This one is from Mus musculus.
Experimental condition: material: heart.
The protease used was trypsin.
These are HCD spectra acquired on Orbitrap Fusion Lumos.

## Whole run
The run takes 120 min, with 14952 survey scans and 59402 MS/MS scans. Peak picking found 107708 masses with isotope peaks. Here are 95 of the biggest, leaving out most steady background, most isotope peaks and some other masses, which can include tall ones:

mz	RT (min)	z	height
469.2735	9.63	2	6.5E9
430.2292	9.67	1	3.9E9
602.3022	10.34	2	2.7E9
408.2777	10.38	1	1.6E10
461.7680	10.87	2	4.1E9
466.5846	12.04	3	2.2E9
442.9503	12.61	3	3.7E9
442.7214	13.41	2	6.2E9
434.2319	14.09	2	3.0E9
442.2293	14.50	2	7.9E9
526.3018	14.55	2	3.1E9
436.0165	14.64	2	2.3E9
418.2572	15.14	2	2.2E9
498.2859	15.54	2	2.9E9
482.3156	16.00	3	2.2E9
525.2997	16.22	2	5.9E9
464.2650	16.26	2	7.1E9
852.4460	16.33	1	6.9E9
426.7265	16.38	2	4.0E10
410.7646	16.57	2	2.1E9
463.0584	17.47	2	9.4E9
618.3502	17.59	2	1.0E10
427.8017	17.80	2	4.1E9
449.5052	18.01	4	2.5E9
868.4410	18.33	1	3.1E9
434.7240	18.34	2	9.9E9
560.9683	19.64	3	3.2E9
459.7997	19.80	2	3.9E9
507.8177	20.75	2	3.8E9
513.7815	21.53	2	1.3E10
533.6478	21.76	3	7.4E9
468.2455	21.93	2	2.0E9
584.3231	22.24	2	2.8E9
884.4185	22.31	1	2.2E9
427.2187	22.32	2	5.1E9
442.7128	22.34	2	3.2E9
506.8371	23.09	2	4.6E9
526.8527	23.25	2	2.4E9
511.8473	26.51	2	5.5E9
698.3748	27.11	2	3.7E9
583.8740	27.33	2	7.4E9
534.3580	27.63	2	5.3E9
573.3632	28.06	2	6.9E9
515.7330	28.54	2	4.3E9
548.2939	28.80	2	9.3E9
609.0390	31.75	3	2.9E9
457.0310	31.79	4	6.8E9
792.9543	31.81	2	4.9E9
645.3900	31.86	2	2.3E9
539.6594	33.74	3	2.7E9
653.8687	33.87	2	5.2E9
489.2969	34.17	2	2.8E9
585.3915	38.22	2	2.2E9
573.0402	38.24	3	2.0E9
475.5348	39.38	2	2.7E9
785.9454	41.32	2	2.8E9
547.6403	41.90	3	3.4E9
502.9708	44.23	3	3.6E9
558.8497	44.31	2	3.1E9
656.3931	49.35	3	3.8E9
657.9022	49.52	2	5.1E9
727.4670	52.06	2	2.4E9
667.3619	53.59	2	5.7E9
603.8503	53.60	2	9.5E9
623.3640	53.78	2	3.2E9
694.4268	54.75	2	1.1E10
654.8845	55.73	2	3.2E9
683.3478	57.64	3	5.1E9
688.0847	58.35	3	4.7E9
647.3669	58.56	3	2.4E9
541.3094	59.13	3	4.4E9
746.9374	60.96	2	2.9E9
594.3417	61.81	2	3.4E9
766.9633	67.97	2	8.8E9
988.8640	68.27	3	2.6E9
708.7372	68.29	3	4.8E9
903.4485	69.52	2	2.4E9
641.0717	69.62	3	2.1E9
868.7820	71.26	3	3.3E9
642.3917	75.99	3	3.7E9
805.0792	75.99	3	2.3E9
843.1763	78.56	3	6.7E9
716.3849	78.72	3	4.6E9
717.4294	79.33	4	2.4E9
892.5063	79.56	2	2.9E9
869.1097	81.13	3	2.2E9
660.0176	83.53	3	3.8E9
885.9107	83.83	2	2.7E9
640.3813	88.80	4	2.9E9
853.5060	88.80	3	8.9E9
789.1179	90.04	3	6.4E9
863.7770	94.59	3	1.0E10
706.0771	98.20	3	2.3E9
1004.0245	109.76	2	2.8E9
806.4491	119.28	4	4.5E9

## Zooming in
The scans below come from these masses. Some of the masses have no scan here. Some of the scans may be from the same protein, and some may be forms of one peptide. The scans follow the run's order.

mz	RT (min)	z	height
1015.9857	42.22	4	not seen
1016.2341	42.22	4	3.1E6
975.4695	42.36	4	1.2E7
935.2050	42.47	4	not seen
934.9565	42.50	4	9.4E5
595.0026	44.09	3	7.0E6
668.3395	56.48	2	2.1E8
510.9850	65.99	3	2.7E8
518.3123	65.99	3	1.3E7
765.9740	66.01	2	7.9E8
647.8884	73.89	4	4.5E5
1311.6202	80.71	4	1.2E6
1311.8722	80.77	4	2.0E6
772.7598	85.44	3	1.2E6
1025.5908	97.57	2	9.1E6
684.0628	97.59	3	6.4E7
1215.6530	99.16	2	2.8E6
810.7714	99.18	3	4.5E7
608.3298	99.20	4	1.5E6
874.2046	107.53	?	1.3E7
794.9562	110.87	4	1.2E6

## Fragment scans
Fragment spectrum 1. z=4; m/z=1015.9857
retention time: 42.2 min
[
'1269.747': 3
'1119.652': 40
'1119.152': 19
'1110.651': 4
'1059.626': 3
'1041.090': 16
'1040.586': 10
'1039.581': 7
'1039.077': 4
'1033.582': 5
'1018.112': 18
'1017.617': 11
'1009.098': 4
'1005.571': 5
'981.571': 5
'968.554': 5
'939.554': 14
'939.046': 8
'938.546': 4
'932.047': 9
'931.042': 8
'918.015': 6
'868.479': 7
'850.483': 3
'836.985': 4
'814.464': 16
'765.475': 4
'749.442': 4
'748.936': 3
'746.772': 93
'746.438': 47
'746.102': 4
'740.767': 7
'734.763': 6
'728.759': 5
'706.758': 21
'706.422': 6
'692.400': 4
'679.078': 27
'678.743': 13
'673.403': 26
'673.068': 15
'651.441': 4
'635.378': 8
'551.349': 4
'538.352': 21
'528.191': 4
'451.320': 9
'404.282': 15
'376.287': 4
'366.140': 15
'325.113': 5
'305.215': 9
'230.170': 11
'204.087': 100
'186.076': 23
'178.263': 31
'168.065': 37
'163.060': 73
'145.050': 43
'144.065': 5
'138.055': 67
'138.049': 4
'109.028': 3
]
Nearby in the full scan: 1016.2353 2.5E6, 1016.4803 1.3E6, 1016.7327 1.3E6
Candidate sequences:
1) (tmtpro)-VFNGK(tmtpro)DN(HexNAc2Hex10)ISK(tmtpro) (90%)
Fragment assignments:
204.087  HexNAc
746.772  Y1+++ 13C
138.055  HexNAc fragment
746.438  Y1+++
1119.652  Y1++ 13C
168.065  HexNAc-2H2O
679.078  Y0+++ 13C
186.076  HexNAc-H2O
538.352  y2
1119.152  Y1++
1018.112  Y0++ 13C
366.140  HexHexNAc
404.282  b1
678.743  Y0+++
1017.617  Y0++
451.320  y1
305.215  intact tag
635.378  b6++
144.065  HexNAc fragment
376.287  a1
765.475  y4
551.349  b2
651.441  y3
692.400  b7++
528.191  Hex2HexNAc
749.442  b8++ 13C
748.936  b8++
1269.747  b6

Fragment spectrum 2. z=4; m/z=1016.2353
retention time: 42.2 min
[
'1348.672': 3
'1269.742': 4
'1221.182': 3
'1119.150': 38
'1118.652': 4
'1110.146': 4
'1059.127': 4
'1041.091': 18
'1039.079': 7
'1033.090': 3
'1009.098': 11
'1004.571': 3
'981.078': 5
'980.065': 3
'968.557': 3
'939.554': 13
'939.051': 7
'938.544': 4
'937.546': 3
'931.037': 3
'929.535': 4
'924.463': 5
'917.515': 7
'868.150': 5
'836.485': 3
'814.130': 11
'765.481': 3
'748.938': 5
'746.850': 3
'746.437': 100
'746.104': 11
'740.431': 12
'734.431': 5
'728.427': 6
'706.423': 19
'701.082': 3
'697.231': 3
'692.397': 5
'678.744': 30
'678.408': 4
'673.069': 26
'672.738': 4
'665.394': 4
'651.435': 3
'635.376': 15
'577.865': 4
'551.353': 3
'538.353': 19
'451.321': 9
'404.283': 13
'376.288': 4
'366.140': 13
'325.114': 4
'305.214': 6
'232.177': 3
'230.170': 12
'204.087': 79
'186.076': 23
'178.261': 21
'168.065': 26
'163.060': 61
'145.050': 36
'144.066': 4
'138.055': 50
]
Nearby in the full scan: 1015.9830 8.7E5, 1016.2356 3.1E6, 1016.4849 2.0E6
Candidate sequences:
1) (tmtpro)-VFNGK(tmtpro)DN(HexNAc2Hex10)ISK(tmtpro) as its M+1 isotope (90%)
Fragment assignments:
746.437  Y1+++
204.087  HexNAc
138.055  HexNAc fragment
1119.150  Y1++
678.744  Y0+++
168.065  HexNAc-2H2O
186.076  HexNAc-H2O
538.353  y2
635.376  b6++
404.283  b1
366.140  HexHexNAc
740.431  b8-NH3++
814.130  Y2+++
451.321  y1
305.214  intact tag
748.938  b8++
868.150  Y3+++
692.397  b7++
376.288  a1
577.865  b5++
1269.742  b6
144.066  HexNAc fragment
665.394  b3
765.481  y4
651.435  y3
551.353  b2

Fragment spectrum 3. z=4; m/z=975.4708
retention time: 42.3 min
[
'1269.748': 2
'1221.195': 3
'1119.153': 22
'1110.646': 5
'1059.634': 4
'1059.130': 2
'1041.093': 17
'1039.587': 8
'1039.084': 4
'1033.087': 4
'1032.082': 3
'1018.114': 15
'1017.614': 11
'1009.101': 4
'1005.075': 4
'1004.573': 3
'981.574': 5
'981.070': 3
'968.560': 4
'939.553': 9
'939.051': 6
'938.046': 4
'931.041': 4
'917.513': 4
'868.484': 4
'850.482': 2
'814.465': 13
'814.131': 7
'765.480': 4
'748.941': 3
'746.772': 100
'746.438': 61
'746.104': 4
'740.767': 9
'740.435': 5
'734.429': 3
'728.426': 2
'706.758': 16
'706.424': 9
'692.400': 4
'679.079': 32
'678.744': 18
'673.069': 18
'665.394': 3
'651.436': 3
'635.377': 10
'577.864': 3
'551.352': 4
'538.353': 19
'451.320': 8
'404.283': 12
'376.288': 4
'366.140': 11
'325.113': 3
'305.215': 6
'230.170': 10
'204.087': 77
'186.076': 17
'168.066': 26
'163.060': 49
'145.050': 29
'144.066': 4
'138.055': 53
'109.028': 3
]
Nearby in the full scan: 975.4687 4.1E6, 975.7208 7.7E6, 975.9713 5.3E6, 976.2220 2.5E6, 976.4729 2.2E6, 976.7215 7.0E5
Candidate sequences:
1) (tmtpro)-VFNGK(tmtpro)DN(HexNAc2Hex9)ISK(tmtpro) (90%)
Fragment assignments:
746.772  Y1+++ 13C
204.087  HexNAc
746.438  Y1+++
138.055  HexNAc fragment
679.079  Y0+++ 13C
168.066  HexNAc-2H2O
1119.153  Y1++
538.353  y2
678.744  Y0+++
186.076  HexNAc-H2O
1018.114  Y0++ 13C
814.465  Y2+++ 13C
404.283  b1
366.140  HexHexNAc
1017.614  Y0++
635.377  b6++
451.320  y1
814.131  Y2+++
305.215  intact tag
740.435  b8-NH3++
144.066  HexNAc fragment
376.288  a1
551.352  b2
765.480  y4
692.400  b7++
665.394  b3
748.941  b8++
577.864  b5++
651.436  y3
1269.748  b6

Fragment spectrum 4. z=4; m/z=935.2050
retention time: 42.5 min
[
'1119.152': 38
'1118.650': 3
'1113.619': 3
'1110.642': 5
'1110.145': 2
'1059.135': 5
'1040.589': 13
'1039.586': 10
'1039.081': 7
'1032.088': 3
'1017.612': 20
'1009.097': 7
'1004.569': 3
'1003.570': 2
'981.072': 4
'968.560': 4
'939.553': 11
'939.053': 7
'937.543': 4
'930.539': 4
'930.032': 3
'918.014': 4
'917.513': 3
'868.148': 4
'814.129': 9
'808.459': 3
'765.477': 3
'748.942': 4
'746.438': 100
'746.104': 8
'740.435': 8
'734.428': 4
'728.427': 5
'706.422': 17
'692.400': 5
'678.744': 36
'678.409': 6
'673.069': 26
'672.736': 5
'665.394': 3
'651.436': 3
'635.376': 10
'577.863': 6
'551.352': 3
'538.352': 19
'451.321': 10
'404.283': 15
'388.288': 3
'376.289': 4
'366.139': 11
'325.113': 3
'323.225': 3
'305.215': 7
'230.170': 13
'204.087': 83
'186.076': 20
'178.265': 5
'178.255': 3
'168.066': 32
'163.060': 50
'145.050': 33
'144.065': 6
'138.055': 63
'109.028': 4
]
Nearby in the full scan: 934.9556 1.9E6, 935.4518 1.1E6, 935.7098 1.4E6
Candidate sequences:
1) (tmtpro)-VFNGK(tmtpro)DN(HexNAc2Hex8)ISK(tmtpro) as its M+1 isotope (90%)
Fragment assignments:
746.438  Y1+++
204.087  HexNAc
138.055  HexNAc fragment
1119.152  Y1++
678.744  Y0+++
168.066  HexNAc-2H2O
186.076  HexNAc-H2O
1017.612  Y0++
538.352  y2
404.283  b1
366.139  HexHexNAc
451.321  y1
635.376  b6++
814.129  Y2+++
305.215  intact tag
144.065  HexNAc fragment
577.863  b5++
692.400  b7++
376.289  a1
868.148  Y3+++
748.942  b8++
665.394  b3
551.352  b2
765.477  y4
651.436  y3

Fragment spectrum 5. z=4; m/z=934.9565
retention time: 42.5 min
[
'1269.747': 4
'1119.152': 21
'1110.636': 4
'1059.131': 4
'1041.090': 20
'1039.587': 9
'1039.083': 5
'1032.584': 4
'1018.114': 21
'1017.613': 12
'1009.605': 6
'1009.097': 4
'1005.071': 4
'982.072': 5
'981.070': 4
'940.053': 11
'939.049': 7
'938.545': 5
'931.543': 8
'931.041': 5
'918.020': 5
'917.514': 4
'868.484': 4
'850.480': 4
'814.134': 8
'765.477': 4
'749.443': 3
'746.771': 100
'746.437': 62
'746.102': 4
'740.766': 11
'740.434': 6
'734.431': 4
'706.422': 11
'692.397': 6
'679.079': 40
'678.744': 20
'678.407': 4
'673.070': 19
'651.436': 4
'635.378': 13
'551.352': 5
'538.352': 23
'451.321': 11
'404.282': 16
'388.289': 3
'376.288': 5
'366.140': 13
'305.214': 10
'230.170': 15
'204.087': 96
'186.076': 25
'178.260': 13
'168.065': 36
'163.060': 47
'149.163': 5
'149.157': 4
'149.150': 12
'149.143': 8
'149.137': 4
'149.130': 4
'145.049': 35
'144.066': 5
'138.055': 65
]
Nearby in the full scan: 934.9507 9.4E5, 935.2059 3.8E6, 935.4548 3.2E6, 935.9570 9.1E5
Candidate sequences:
1) (tmtpro)-VFNGK(tmtpro)DN(HexNAc2Hex8)ISK(tmtpro) (90%)
Fragment assignments:
746.771  Y1+++ 13C
204.087  HexNAc
138.055  HexNAc fragment
746.437  Y1+++
679.079  Y0+++ 13C
168.065  HexNAc-2H2O
186.076  HexNAc-H2O
538.352  y2
1018.114  Y0++ 13C
1119.152  Y1++
678.744  Y0+++
404.282  b1
635.378  b6++
366.140  HexHexNAc
1017.613  Y0++
451.321  y1
305.214  intact tag
814.134  Y2+++
692.397  b7++
144.066  HexNAc fragment
376.288  a1
551.352  b2
651.436  y3
1269.747  b6
765.477  y4

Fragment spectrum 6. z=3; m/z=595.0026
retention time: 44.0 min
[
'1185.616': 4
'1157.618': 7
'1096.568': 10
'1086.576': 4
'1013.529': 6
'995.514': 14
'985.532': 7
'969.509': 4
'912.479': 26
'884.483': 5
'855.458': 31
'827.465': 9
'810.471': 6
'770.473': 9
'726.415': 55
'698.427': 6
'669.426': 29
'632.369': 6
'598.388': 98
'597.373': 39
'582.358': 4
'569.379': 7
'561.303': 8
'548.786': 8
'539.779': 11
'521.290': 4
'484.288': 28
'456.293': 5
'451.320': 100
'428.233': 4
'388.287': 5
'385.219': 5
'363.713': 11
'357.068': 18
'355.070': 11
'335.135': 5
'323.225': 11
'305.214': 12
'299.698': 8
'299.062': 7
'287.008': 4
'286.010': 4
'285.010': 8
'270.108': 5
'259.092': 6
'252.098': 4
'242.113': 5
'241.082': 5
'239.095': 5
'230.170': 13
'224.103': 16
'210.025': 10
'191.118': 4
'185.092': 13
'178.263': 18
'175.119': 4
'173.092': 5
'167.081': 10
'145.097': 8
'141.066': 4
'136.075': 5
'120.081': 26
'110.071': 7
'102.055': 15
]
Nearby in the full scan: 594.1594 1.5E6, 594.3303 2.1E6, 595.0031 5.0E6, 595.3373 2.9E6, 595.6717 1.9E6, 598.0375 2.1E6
Candidate sequences:
1) REVVLEEGTTAFK(tmtpro) (99%)
Fragment assignments:
451.320  y1
598.388  y2
726.415  b6
597.373  b5
855.458  b7
669.426  y3
484.288  b4
120.081  F immonium
912.479  b8
102.055  E immonium
995.514  b9-H2O
305.214  intact tag
363.713  b6++
1096.568  b10-H2O
770.473  y4
827.465  a7
299.698  y2++
548.786  b10-H2O++
145.097  int(TA-CO)
569.379  a5
1157.618  a11
985.532  a9
1013.529  b9
259.092  int(EE)
241.082  int(EE-H2O)
385.219  b3
456.293  a4
884.483  a8
173.092  int(TA)
1185.616  b11
428.233  b7++

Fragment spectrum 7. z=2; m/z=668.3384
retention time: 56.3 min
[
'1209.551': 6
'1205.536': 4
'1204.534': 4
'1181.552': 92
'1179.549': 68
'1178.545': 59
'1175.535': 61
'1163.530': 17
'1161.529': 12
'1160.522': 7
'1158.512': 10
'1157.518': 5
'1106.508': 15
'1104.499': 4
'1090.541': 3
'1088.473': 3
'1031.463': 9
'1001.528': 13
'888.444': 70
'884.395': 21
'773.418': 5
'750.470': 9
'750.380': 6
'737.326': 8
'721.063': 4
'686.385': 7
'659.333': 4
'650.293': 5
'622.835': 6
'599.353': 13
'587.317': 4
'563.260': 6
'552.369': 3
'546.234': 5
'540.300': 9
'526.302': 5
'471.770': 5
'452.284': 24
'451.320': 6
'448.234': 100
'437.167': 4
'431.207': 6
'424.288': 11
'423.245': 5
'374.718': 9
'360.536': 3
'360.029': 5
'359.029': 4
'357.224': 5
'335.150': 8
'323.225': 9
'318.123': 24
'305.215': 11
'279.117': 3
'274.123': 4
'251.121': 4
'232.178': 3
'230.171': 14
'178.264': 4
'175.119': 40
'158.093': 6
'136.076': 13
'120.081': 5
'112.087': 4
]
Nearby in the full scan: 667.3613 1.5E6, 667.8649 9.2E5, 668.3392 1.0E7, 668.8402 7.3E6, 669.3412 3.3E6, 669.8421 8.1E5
Candidate sequences:
1) (tmtpro)-FFSSDIC(cam)R (99%)
Fragment assignments:
448.234  y3
888.444  b5
175.119  y1
318.123  y2-NH3
452.284  b1
884.395  y7
1001.528  b6
599.353  b2
305.215  intact tag
424.288  a1
737.326  y6
335.150  y2
686.385  b3
158.093  y1-NH3
431.207  y3-NH3
563.260  y4
650.293  y5
120.081  F immonium
773.418  b4
546.234  y4-NH3
274.123  int(IC(cam))
659.333  prec-H2O++
437.167  int(FSSD)
112.087  R-NH3 immonium

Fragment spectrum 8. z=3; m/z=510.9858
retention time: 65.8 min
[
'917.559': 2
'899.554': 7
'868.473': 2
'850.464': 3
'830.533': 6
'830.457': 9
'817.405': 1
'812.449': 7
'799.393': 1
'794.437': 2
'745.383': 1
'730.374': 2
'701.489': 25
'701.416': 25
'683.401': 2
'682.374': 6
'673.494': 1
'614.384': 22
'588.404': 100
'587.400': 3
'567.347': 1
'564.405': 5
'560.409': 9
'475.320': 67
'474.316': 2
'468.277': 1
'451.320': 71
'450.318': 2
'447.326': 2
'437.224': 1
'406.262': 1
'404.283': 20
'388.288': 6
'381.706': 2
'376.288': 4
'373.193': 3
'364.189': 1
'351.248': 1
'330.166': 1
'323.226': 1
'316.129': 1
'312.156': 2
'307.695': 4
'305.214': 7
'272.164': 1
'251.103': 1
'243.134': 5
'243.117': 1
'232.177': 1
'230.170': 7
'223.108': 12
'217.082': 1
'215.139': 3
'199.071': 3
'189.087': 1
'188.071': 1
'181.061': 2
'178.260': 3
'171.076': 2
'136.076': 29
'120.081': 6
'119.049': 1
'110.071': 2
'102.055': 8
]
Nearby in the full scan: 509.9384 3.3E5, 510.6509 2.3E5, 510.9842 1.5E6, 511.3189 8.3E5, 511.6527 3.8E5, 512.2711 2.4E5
Candidate sequences:
1) (tmtpro)-VAIIESYK(tmtpro) (99%)
Fragment assignments:
588.404  b3
451.320  y1
475.320  b2
136.076  Y immonium
701.489  b4
701.416  y3
614.384  y2
404.283  b1
223.108  int(SY-CO)
560.409  a3
830.457  y4
102.055  E immonium
305.214  intact tag
899.554  b6-H2O
812.449  y4-H2O
830.533  b5
243.134  int(IE)
376.288  a1
307.695  y2++
199.071  int(ES-H2O)
215.139  int(IE-CO)
917.559  b6
312.156  int(IES-H2O)
683.401  y3-H2O
447.326  a2
189.087  int(ES-CO)
673.494  a4
330.166  int(IES)
217.082  int(ES)
251.103  int(SY)

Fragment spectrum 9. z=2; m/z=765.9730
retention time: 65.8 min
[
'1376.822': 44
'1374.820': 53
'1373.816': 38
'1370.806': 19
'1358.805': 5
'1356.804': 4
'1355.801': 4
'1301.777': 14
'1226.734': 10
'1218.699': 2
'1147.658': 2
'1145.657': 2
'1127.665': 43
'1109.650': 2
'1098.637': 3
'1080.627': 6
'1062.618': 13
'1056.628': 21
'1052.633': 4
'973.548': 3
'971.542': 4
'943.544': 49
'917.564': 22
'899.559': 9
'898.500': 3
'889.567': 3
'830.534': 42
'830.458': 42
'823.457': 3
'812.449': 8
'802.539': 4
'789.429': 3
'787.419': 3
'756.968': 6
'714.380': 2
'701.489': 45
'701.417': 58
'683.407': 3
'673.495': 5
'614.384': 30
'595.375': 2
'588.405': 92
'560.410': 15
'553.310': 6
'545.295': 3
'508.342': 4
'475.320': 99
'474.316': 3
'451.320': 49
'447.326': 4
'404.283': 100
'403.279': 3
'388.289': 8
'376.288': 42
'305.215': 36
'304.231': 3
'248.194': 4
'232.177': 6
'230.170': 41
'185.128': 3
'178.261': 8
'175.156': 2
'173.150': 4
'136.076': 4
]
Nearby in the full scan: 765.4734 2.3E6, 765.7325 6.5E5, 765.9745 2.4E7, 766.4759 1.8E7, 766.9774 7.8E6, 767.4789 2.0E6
The same neutral mass as scan 8, at another charge and at about the same time. The peaks in common include that scan's b3, b4, b5, b6, y1, y2, y3 and y4.
Candidate sequences:
1) (tmtpro)-VAIIESYK(tmtpro) (99%)
Fragment assignments:
404.283  b1
475.320  b2
588.405  b3
701.417  y3
451.320  y1
943.544  y5
701.489  b4
1127.665  y7
830.458  y4
376.288  a1
830.534  b5
305.215  intact tag
614.384  y2
917.564  b6
1056.628  y6
560.410  a3
1062.618  b7-H2O
899.559  b6-H2O
812.449  y4-H2O
756.968  prec-H2O++
1080.627  b7
673.495  a4
447.326  a2
1052.633  a7
802.539  a5
136.076  Y immonium
683.407  y3-H2O
889.567  a6
185.128  int(AI)
1109.650  y7-H2O

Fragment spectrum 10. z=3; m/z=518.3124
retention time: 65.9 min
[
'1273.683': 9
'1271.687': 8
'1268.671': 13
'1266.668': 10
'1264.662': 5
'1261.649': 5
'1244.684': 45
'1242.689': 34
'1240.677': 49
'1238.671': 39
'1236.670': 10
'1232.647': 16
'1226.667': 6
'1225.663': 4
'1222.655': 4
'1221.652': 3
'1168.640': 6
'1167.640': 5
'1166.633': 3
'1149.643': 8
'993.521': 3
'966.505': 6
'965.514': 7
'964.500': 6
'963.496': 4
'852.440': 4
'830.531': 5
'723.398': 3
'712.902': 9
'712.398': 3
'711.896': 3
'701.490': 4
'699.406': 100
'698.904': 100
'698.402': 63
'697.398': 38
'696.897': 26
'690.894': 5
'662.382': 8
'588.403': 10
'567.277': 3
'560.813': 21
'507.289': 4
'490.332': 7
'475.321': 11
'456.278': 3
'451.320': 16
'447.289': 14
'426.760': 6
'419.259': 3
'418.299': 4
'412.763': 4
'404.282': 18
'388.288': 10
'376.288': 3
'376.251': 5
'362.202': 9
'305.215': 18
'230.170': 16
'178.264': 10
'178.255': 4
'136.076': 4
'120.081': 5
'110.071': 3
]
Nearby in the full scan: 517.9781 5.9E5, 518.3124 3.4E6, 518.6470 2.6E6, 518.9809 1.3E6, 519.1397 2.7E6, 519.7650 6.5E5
Candidate sequences: unassigned

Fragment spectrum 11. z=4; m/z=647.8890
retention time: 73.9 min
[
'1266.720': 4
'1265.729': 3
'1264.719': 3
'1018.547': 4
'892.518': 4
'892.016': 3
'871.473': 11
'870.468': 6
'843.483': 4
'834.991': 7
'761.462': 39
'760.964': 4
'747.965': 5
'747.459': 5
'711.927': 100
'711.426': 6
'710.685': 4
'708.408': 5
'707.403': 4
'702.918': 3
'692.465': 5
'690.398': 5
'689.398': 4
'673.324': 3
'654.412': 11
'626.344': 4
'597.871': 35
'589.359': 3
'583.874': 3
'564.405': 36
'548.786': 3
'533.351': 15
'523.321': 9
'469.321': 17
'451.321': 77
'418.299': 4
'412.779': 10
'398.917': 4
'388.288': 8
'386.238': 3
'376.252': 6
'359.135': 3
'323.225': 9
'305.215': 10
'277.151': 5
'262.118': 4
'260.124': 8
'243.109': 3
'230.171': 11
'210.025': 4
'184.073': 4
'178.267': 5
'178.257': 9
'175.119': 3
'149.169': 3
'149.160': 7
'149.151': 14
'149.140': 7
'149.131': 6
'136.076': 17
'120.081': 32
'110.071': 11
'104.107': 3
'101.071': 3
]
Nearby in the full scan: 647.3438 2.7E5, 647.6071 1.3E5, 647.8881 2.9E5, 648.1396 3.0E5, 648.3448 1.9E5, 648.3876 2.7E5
Candidate sequences:
1) (tmtpro)-SK(tmtpro)LQEIDVFNNQLK(tmtpro) (99%)
Fragment assignments:
711.927  b7++
451.321  y1
761.462  b8++
564.405  y2
597.871  b5++
120.081  F immonium
469.321  b3++
533.351  b4++
654.412  b6++
305.215  intact tag
412.779  b2++
834.991  b9++
692.465  y3
262.118  int(FN)
892.518  b10++ 13C
892.016  b10++
101.071  Q immonium
243.109  int(NQ)
589.359  b5-NH3++
702.918  b7-H2O++

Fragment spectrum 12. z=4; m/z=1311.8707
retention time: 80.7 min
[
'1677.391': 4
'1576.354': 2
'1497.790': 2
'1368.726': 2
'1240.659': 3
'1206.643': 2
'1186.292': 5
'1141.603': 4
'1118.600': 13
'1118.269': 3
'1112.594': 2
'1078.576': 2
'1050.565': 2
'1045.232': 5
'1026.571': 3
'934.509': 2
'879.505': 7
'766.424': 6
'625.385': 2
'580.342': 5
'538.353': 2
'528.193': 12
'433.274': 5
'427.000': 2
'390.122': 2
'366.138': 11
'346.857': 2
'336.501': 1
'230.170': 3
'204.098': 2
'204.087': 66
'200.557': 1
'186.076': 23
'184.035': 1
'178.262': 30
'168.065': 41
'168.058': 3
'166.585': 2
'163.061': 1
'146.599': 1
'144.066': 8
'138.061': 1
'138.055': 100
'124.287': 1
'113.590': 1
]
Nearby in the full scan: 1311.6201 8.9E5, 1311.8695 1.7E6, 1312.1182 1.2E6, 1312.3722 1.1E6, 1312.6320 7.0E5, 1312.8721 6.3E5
Candidate sequences:
1) (tmtpro)-QFWIFDVQNPDDVAK(tmtpro)NSSK(tmtpro) with an N-glycan of about 2093 Da, composition not settled, taking the precursor as the M+1 isotope peak (90%)
Fragment assignments:
138.055  HexNAc fragment
204.087  HexNAc
168.065  HexNAc-2H2O
186.076  HexNAc-H2O
1118.600  Y1+++
528.193  Hex2HexNAc
366.138  HexHexNAc
144.066  HexNAc fragment
879.505  b4
766.424  b3
433.274  b1
1186.292  Y2+++
580.342  b2
1141.603  b6
1677.391  Y1++
1026.571  b5
1240.659  b7
1368.726  b8
1206.643  b15++
538.353  y2
625.385  y3

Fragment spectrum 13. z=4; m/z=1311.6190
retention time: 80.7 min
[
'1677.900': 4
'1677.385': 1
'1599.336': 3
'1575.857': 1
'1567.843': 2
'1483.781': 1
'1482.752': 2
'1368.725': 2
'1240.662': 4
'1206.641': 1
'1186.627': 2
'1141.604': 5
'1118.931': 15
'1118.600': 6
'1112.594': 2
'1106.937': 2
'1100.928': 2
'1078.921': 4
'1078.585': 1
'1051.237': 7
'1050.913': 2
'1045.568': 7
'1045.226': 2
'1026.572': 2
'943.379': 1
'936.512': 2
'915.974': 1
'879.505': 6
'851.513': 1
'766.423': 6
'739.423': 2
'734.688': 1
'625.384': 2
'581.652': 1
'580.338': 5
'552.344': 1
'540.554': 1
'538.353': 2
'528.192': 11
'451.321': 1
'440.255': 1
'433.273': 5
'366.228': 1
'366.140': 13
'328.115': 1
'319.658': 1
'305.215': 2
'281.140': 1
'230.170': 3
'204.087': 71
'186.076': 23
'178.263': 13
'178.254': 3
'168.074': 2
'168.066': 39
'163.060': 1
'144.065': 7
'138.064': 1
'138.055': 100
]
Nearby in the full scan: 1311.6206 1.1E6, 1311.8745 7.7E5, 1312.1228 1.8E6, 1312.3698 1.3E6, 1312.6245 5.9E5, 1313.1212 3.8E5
Candidate sequences:
1) (tmtpro)-QFWIFDVQNPDDVAK(tmtpro)NSSK(tmtpro), glycosylated (about 2093 Da of glycan, composition uncertain) (90%)
Fragment assignments:
138.055  HexNAc fragment
204.087  HexNAc
168.066  HexNAc-2H2O
186.076  HexNAc-H2O
1118.931  Y1+++ 13C
366.140  HexHexNAc
528.192  Hex2HexNAc
144.065  HexNAc fragment
1118.600  Y1+++
766.423  b3
879.505  b4
1141.604  b6
580.338  b2
433.273  b1
1677.900  Y1++ 13C
1240.662  b7
1482.752  b9
1026.572  b5
538.353  y2
739.423  y4
625.384  y3
305.215  intact tag
1368.725  b8
1050.913  Y0+++
552.344  a2
1677.385  Y1++
851.513  a4
1206.641  b15++
451.321  y1
1575.857  Y0++
328.115  int(PDD)

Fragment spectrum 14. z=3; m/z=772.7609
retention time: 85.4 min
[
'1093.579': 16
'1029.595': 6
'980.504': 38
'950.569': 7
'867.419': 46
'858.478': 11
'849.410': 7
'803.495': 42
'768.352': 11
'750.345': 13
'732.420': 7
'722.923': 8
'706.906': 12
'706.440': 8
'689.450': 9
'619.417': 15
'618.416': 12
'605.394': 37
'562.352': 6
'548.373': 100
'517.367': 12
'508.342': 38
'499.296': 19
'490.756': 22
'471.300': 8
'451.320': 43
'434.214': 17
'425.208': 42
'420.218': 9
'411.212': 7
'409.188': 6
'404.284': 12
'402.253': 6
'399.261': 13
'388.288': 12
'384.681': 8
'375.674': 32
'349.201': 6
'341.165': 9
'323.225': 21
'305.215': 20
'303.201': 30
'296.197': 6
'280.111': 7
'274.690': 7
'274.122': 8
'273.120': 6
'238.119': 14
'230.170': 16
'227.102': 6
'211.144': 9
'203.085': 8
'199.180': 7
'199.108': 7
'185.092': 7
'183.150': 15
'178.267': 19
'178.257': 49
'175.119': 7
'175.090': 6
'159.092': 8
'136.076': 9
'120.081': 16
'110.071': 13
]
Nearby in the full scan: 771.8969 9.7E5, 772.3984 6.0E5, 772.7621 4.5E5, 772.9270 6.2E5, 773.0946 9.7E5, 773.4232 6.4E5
Candidate sequences:
1) (tmtpro)-DNM(ox)SVILIC(cam)FPSAPK(tmtpro) (99%)
Fragment assignments:
548.373  y2
867.419  b5
451.320  y1
803.495  y5
980.504  b6
305.215  intact tag
120.081  F immonium
1093.579  b7
619.417  y3
750.345  b4-H2O
768.352  b4
706.440  y4
950.569  y6
849.410  b5-H2O
274.690  y2++
402.253  y5++
1029.595  b7-CH4SO

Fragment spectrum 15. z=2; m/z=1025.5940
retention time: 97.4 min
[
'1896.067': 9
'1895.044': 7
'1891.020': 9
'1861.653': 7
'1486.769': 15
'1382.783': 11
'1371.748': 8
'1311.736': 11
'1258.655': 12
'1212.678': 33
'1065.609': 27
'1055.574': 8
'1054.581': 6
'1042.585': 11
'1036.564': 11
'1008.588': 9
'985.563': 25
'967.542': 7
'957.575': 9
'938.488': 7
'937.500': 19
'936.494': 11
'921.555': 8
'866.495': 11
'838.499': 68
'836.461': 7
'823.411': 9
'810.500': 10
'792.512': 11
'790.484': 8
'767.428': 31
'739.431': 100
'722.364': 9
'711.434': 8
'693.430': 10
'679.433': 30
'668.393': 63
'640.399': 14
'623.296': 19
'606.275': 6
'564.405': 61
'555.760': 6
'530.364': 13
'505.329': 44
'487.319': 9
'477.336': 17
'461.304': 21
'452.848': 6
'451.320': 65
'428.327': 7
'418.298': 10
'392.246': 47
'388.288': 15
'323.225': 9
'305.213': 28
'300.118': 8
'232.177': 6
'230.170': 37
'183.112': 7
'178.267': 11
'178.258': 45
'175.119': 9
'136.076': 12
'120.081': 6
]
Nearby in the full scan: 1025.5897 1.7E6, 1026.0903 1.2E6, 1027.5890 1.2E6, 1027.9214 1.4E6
Candidate sequences:
1) (tmtpro)-SIYAVFGSEIDLK(tmtpro) (99%)
Fragment assignments:
739.431  b4
838.499  b5
451.320  y1
668.393  b3
564.405  y2
392.246  b1
505.329  b2
1212.678  y8
679.433  y3
305.213  intact tag
1065.609  y7
985.563  b6
477.336  a2
1486.769  b11
640.399  a3
1258.655  b9
136.076  Y immonium
1311.736  y9
792.512  y4
1382.783  y10
1042.585  b7
810.500  a5
957.575  a6
1008.588  y6
487.319  b2-H2O
1371.748  b10
711.434  a4
921.555  y5
120.081  F immonium

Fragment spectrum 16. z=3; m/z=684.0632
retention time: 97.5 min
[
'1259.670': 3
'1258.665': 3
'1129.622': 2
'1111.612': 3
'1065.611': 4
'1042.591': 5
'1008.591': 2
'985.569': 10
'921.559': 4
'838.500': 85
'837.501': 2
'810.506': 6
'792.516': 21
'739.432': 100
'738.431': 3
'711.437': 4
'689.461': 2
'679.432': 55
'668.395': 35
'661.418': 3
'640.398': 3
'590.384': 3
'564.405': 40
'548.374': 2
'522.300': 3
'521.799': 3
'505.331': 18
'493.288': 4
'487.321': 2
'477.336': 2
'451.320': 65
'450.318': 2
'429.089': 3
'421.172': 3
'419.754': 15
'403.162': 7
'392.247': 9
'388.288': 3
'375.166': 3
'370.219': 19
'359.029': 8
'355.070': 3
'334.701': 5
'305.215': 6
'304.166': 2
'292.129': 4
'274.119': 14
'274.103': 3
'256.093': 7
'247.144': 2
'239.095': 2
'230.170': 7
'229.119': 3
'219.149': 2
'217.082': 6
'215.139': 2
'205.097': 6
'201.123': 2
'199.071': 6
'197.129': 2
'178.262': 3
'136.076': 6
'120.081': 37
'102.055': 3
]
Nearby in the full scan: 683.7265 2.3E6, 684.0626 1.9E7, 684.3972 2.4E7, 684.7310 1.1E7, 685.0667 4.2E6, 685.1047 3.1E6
Same neutral mass as scan 15, at another charge and at about the same time. The peaks in common include that scan's b9, y1, y2, y3, y4, y5, y6 and y7.
Candidate sequences:
1) (tmtpro)-SIYAVFGSEIDLK(tmtpro) (99%)
Fragment assignments:
739.432  b4
838.500  b5
451.320  y1
679.432  y3
564.405  y2
120.081  F immonium
668.395  b3
792.516  y4
505.331  b2
274.119  int(FGS-H2O)
985.569  b6
392.247  b1
256.093  int(GSE-H2O)
217.082  int(SE)
205.097  int(FG)
136.076  Y immonium
199.071  int(SE-H2O)
305.215  intact tag
810.506  a5
1042.591  b7
1065.611  y7
711.437  a4
292.129  int(FGS)
921.559  y5
274.103  int(GSE)
661.418  y3-H2O
1111.612  b8-H2O
421.172  int(FGSE)
229.119  int(ID)
640.398  a3
1259.670  b9 13C
1258.665  b9
102.055  E immonium
247.144  int(VF)
477.336  a2
1008.591  y6
201.123  int(ID-CO)
219.149  int(VF-CO)
304.166  int(VFG)
487.321  b2-H2O
1129.622  b8

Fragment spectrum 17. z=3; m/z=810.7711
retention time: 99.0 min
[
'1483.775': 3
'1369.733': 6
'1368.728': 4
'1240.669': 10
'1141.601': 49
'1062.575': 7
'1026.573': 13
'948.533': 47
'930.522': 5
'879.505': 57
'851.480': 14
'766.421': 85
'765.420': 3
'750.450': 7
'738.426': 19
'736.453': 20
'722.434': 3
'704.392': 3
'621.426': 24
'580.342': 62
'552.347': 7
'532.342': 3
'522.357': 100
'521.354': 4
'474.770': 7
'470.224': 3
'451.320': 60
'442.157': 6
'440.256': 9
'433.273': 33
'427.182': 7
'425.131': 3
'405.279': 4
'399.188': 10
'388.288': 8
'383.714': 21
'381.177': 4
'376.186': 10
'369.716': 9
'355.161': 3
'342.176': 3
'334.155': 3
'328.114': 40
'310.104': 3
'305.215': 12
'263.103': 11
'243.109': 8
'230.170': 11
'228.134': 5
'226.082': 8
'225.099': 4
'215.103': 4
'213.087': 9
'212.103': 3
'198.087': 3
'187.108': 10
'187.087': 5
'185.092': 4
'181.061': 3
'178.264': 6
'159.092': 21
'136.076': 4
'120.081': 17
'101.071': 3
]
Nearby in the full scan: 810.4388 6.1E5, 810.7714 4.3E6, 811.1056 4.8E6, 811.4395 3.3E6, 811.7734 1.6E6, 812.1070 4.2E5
Candidate sequences:
1) (tmtpro)-QFWIFDVQNPDDVAK(tmtpro) (99%)
Fragment assignments:
522.357  y2
766.421  b3
580.342  b2
451.320  y1
879.505  b4
1141.601  b6
948.533  y6
328.114  int(PDD)
433.273  b1
621.426  y3
159.092  W immonium
736.453  y4
738.426  a3
120.081  F immonium
851.480  y5
1026.573  b5
305.215  intact tag
263.103  int(FD)
376.186  int(IFD)
1240.669  b7
187.108  int(DV-CO)
213.087  int(PD)
243.109  int(QN)
427.182  int(PDDV)
1062.575  y7
552.347  a2
474.770  y6++
442.157  int(NPDD)
1369.733  b8 13C
930.522  y6-H2O
228.134  int(VQ)
405.279  a1
215.103  int(DV)
1368.728  b8
185.092  int(PD-CO)
334.155  int(FW)
101.071  Q immonium
342.176  int(VQN)
212.103  int(NP)

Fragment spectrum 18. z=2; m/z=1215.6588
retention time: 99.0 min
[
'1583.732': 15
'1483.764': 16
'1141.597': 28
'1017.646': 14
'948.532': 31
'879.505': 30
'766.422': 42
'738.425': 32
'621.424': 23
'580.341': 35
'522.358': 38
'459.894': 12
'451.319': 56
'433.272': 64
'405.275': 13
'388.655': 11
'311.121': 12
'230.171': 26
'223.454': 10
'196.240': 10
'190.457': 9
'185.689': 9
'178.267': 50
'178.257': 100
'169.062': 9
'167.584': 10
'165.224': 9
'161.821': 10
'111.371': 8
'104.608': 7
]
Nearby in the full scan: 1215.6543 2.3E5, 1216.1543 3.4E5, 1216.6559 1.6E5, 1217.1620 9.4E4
The same neutral mass as scan 17, at another charge and at about the same time. The peaks in common include that scan's b2, b3, b4, b6, y1, y2, y3 and y6.
Candidate sequences:
1) (tmtpro)-QFWIFDVQNPDDVAK(tmtpro) (99%)
Fragment assignments:
433.272  b1
451.319  y1
766.422  b3
522.358  y2
580.341  b2
738.425  a3
948.532  y6
879.505  b4
1141.597  b6
621.424  y3
405.275  a1

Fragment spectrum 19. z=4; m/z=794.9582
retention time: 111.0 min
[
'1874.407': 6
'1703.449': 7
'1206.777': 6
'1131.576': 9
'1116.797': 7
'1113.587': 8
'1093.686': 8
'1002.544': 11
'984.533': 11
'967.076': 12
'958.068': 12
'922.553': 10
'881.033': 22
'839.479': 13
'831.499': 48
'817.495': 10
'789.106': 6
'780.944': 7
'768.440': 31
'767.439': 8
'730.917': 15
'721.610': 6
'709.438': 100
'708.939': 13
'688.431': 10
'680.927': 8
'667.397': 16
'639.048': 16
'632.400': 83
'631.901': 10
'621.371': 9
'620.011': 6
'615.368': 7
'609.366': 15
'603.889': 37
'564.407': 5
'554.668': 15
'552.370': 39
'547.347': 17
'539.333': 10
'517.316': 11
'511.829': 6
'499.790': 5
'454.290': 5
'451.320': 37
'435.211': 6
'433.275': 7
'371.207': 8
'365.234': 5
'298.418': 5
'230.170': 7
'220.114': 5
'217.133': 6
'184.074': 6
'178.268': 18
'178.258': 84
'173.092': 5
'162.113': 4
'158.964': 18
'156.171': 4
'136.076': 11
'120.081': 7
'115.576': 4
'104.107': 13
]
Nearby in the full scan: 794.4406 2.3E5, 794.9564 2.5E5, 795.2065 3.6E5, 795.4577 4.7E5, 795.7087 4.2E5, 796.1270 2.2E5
Candidate sequences:
1) (tmtpro)-K(tmtpro)DGLALGPGPFVTALEYATDTK(tmtpro) (99%)
Fragment assignments:
709.438  b9++
632.400  b7++
831.499  b11++
552.370  y2
603.889  b6++
451.320  y1
768.440  y4
881.033  b12++
547.347  b5++
667.397  y3
839.479  y5
967.076  b14++
958.068  b14-H2O++
1002.544  y6
136.076  Y immonium
984.533  y6-H2O
922.553  b13-H2O++
1131.576  y7
680.927  b8++
1093.686  b5
120.081  F immonium
511.829  b4++
1206.777  b6
173.092  int(TA)

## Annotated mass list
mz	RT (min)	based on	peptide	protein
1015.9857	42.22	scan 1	(tmtpro)-VFNGK(tmtpro)DN(HexNAc2Hex10)ISK(tmtpro)	Cd36
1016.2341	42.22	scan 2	(tmtpro)-VFNGK(tmtpro)DN(HexNAc2Hex10)ISK(tmtpro) as its M+1 isotope	Cd36
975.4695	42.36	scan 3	(tmtpro)-VFNGK(tmtpro)DN(HexNAc2Hex9)ISK(tmtpro)	Cd36
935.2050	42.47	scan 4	(tmtpro)-VFNGK(tmtpro)DN(HexNAc2Hex8)ISK(tmtpro) as its M+1 isotope	Cd36
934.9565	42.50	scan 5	(tmtpro)-VFNGK(tmtpro)DN(HexNAc2Hex8)ISK(tmtpro)	Cd36
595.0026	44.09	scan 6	REVVLEEGTTAFK(tmtpro)	Cd36
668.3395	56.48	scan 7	(tmtpro)-FFSSDIC(cam)R	Cd36
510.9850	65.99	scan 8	(tmtpro)-VAIIESYK(tmtpro)	Cd36
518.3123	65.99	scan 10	not assigned	-
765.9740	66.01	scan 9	(tmtpro)-VAIIESYK(tmtpro)	Cd36
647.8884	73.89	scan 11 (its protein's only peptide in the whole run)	(tmtpro)-SK(tmtpro)LQEIDVFNNQLK(tmtpro)	Itsn1 (rests on one peptide)
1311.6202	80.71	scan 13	(tmtpro)-QFWIFDVQNPDDVAK(tmtpro)NSSK(tmtpro) carrying about 2093 Da of N-glycan of unsettled composition	Cd36
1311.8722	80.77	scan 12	(tmtpro)-QFWIFDVQNPDDVAK(tmtpro)NSSK(tmtpro) with an N-glycan of about 2093 Da, composition not settled, taking the precursor as the M+1 isotope peak	Cd36
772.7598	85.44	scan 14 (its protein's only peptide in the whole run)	(tmtpro)-DNM(ox)SVILIC(cam)FPSAPK(tmtpro)	Ppm1a (rests on one peptide)
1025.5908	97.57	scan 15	(tmtpro)-SIYAVFGSEIDLK(tmtpro)	Cd36
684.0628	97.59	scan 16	(tmtpro)-SIYAVFGSEIDLK(tmtpro)	Cd36
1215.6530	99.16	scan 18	(tmtpro)-QFWIFDVQNPDDVAK(tmtpro)	Cd36
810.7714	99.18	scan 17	(tmtpro)-QFWIFDVQNPDDVAK(tmtpro)	Cd36
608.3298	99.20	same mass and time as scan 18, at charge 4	(tmtpro)-QFWIFDVQNPDDVAK(tmtpro)	Cd36
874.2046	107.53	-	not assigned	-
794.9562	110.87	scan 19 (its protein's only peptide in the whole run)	(tmtpro)-K(tmtpro)DGLALGPGPFVTALEYATDTK(tmtpro)	Hdhd2 (rests on one peptide)

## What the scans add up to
- Scans 1, 2, 3, 4, 5, 6, 7, 8, 9, 12, 13, 15, 16, 17 and 18: 7 peptides of Platelet glycoprotein 4 (Cd36, Q08857). These scans cover residues 40-52, 64-82, 214-231 and 266-286 of its 472 residues.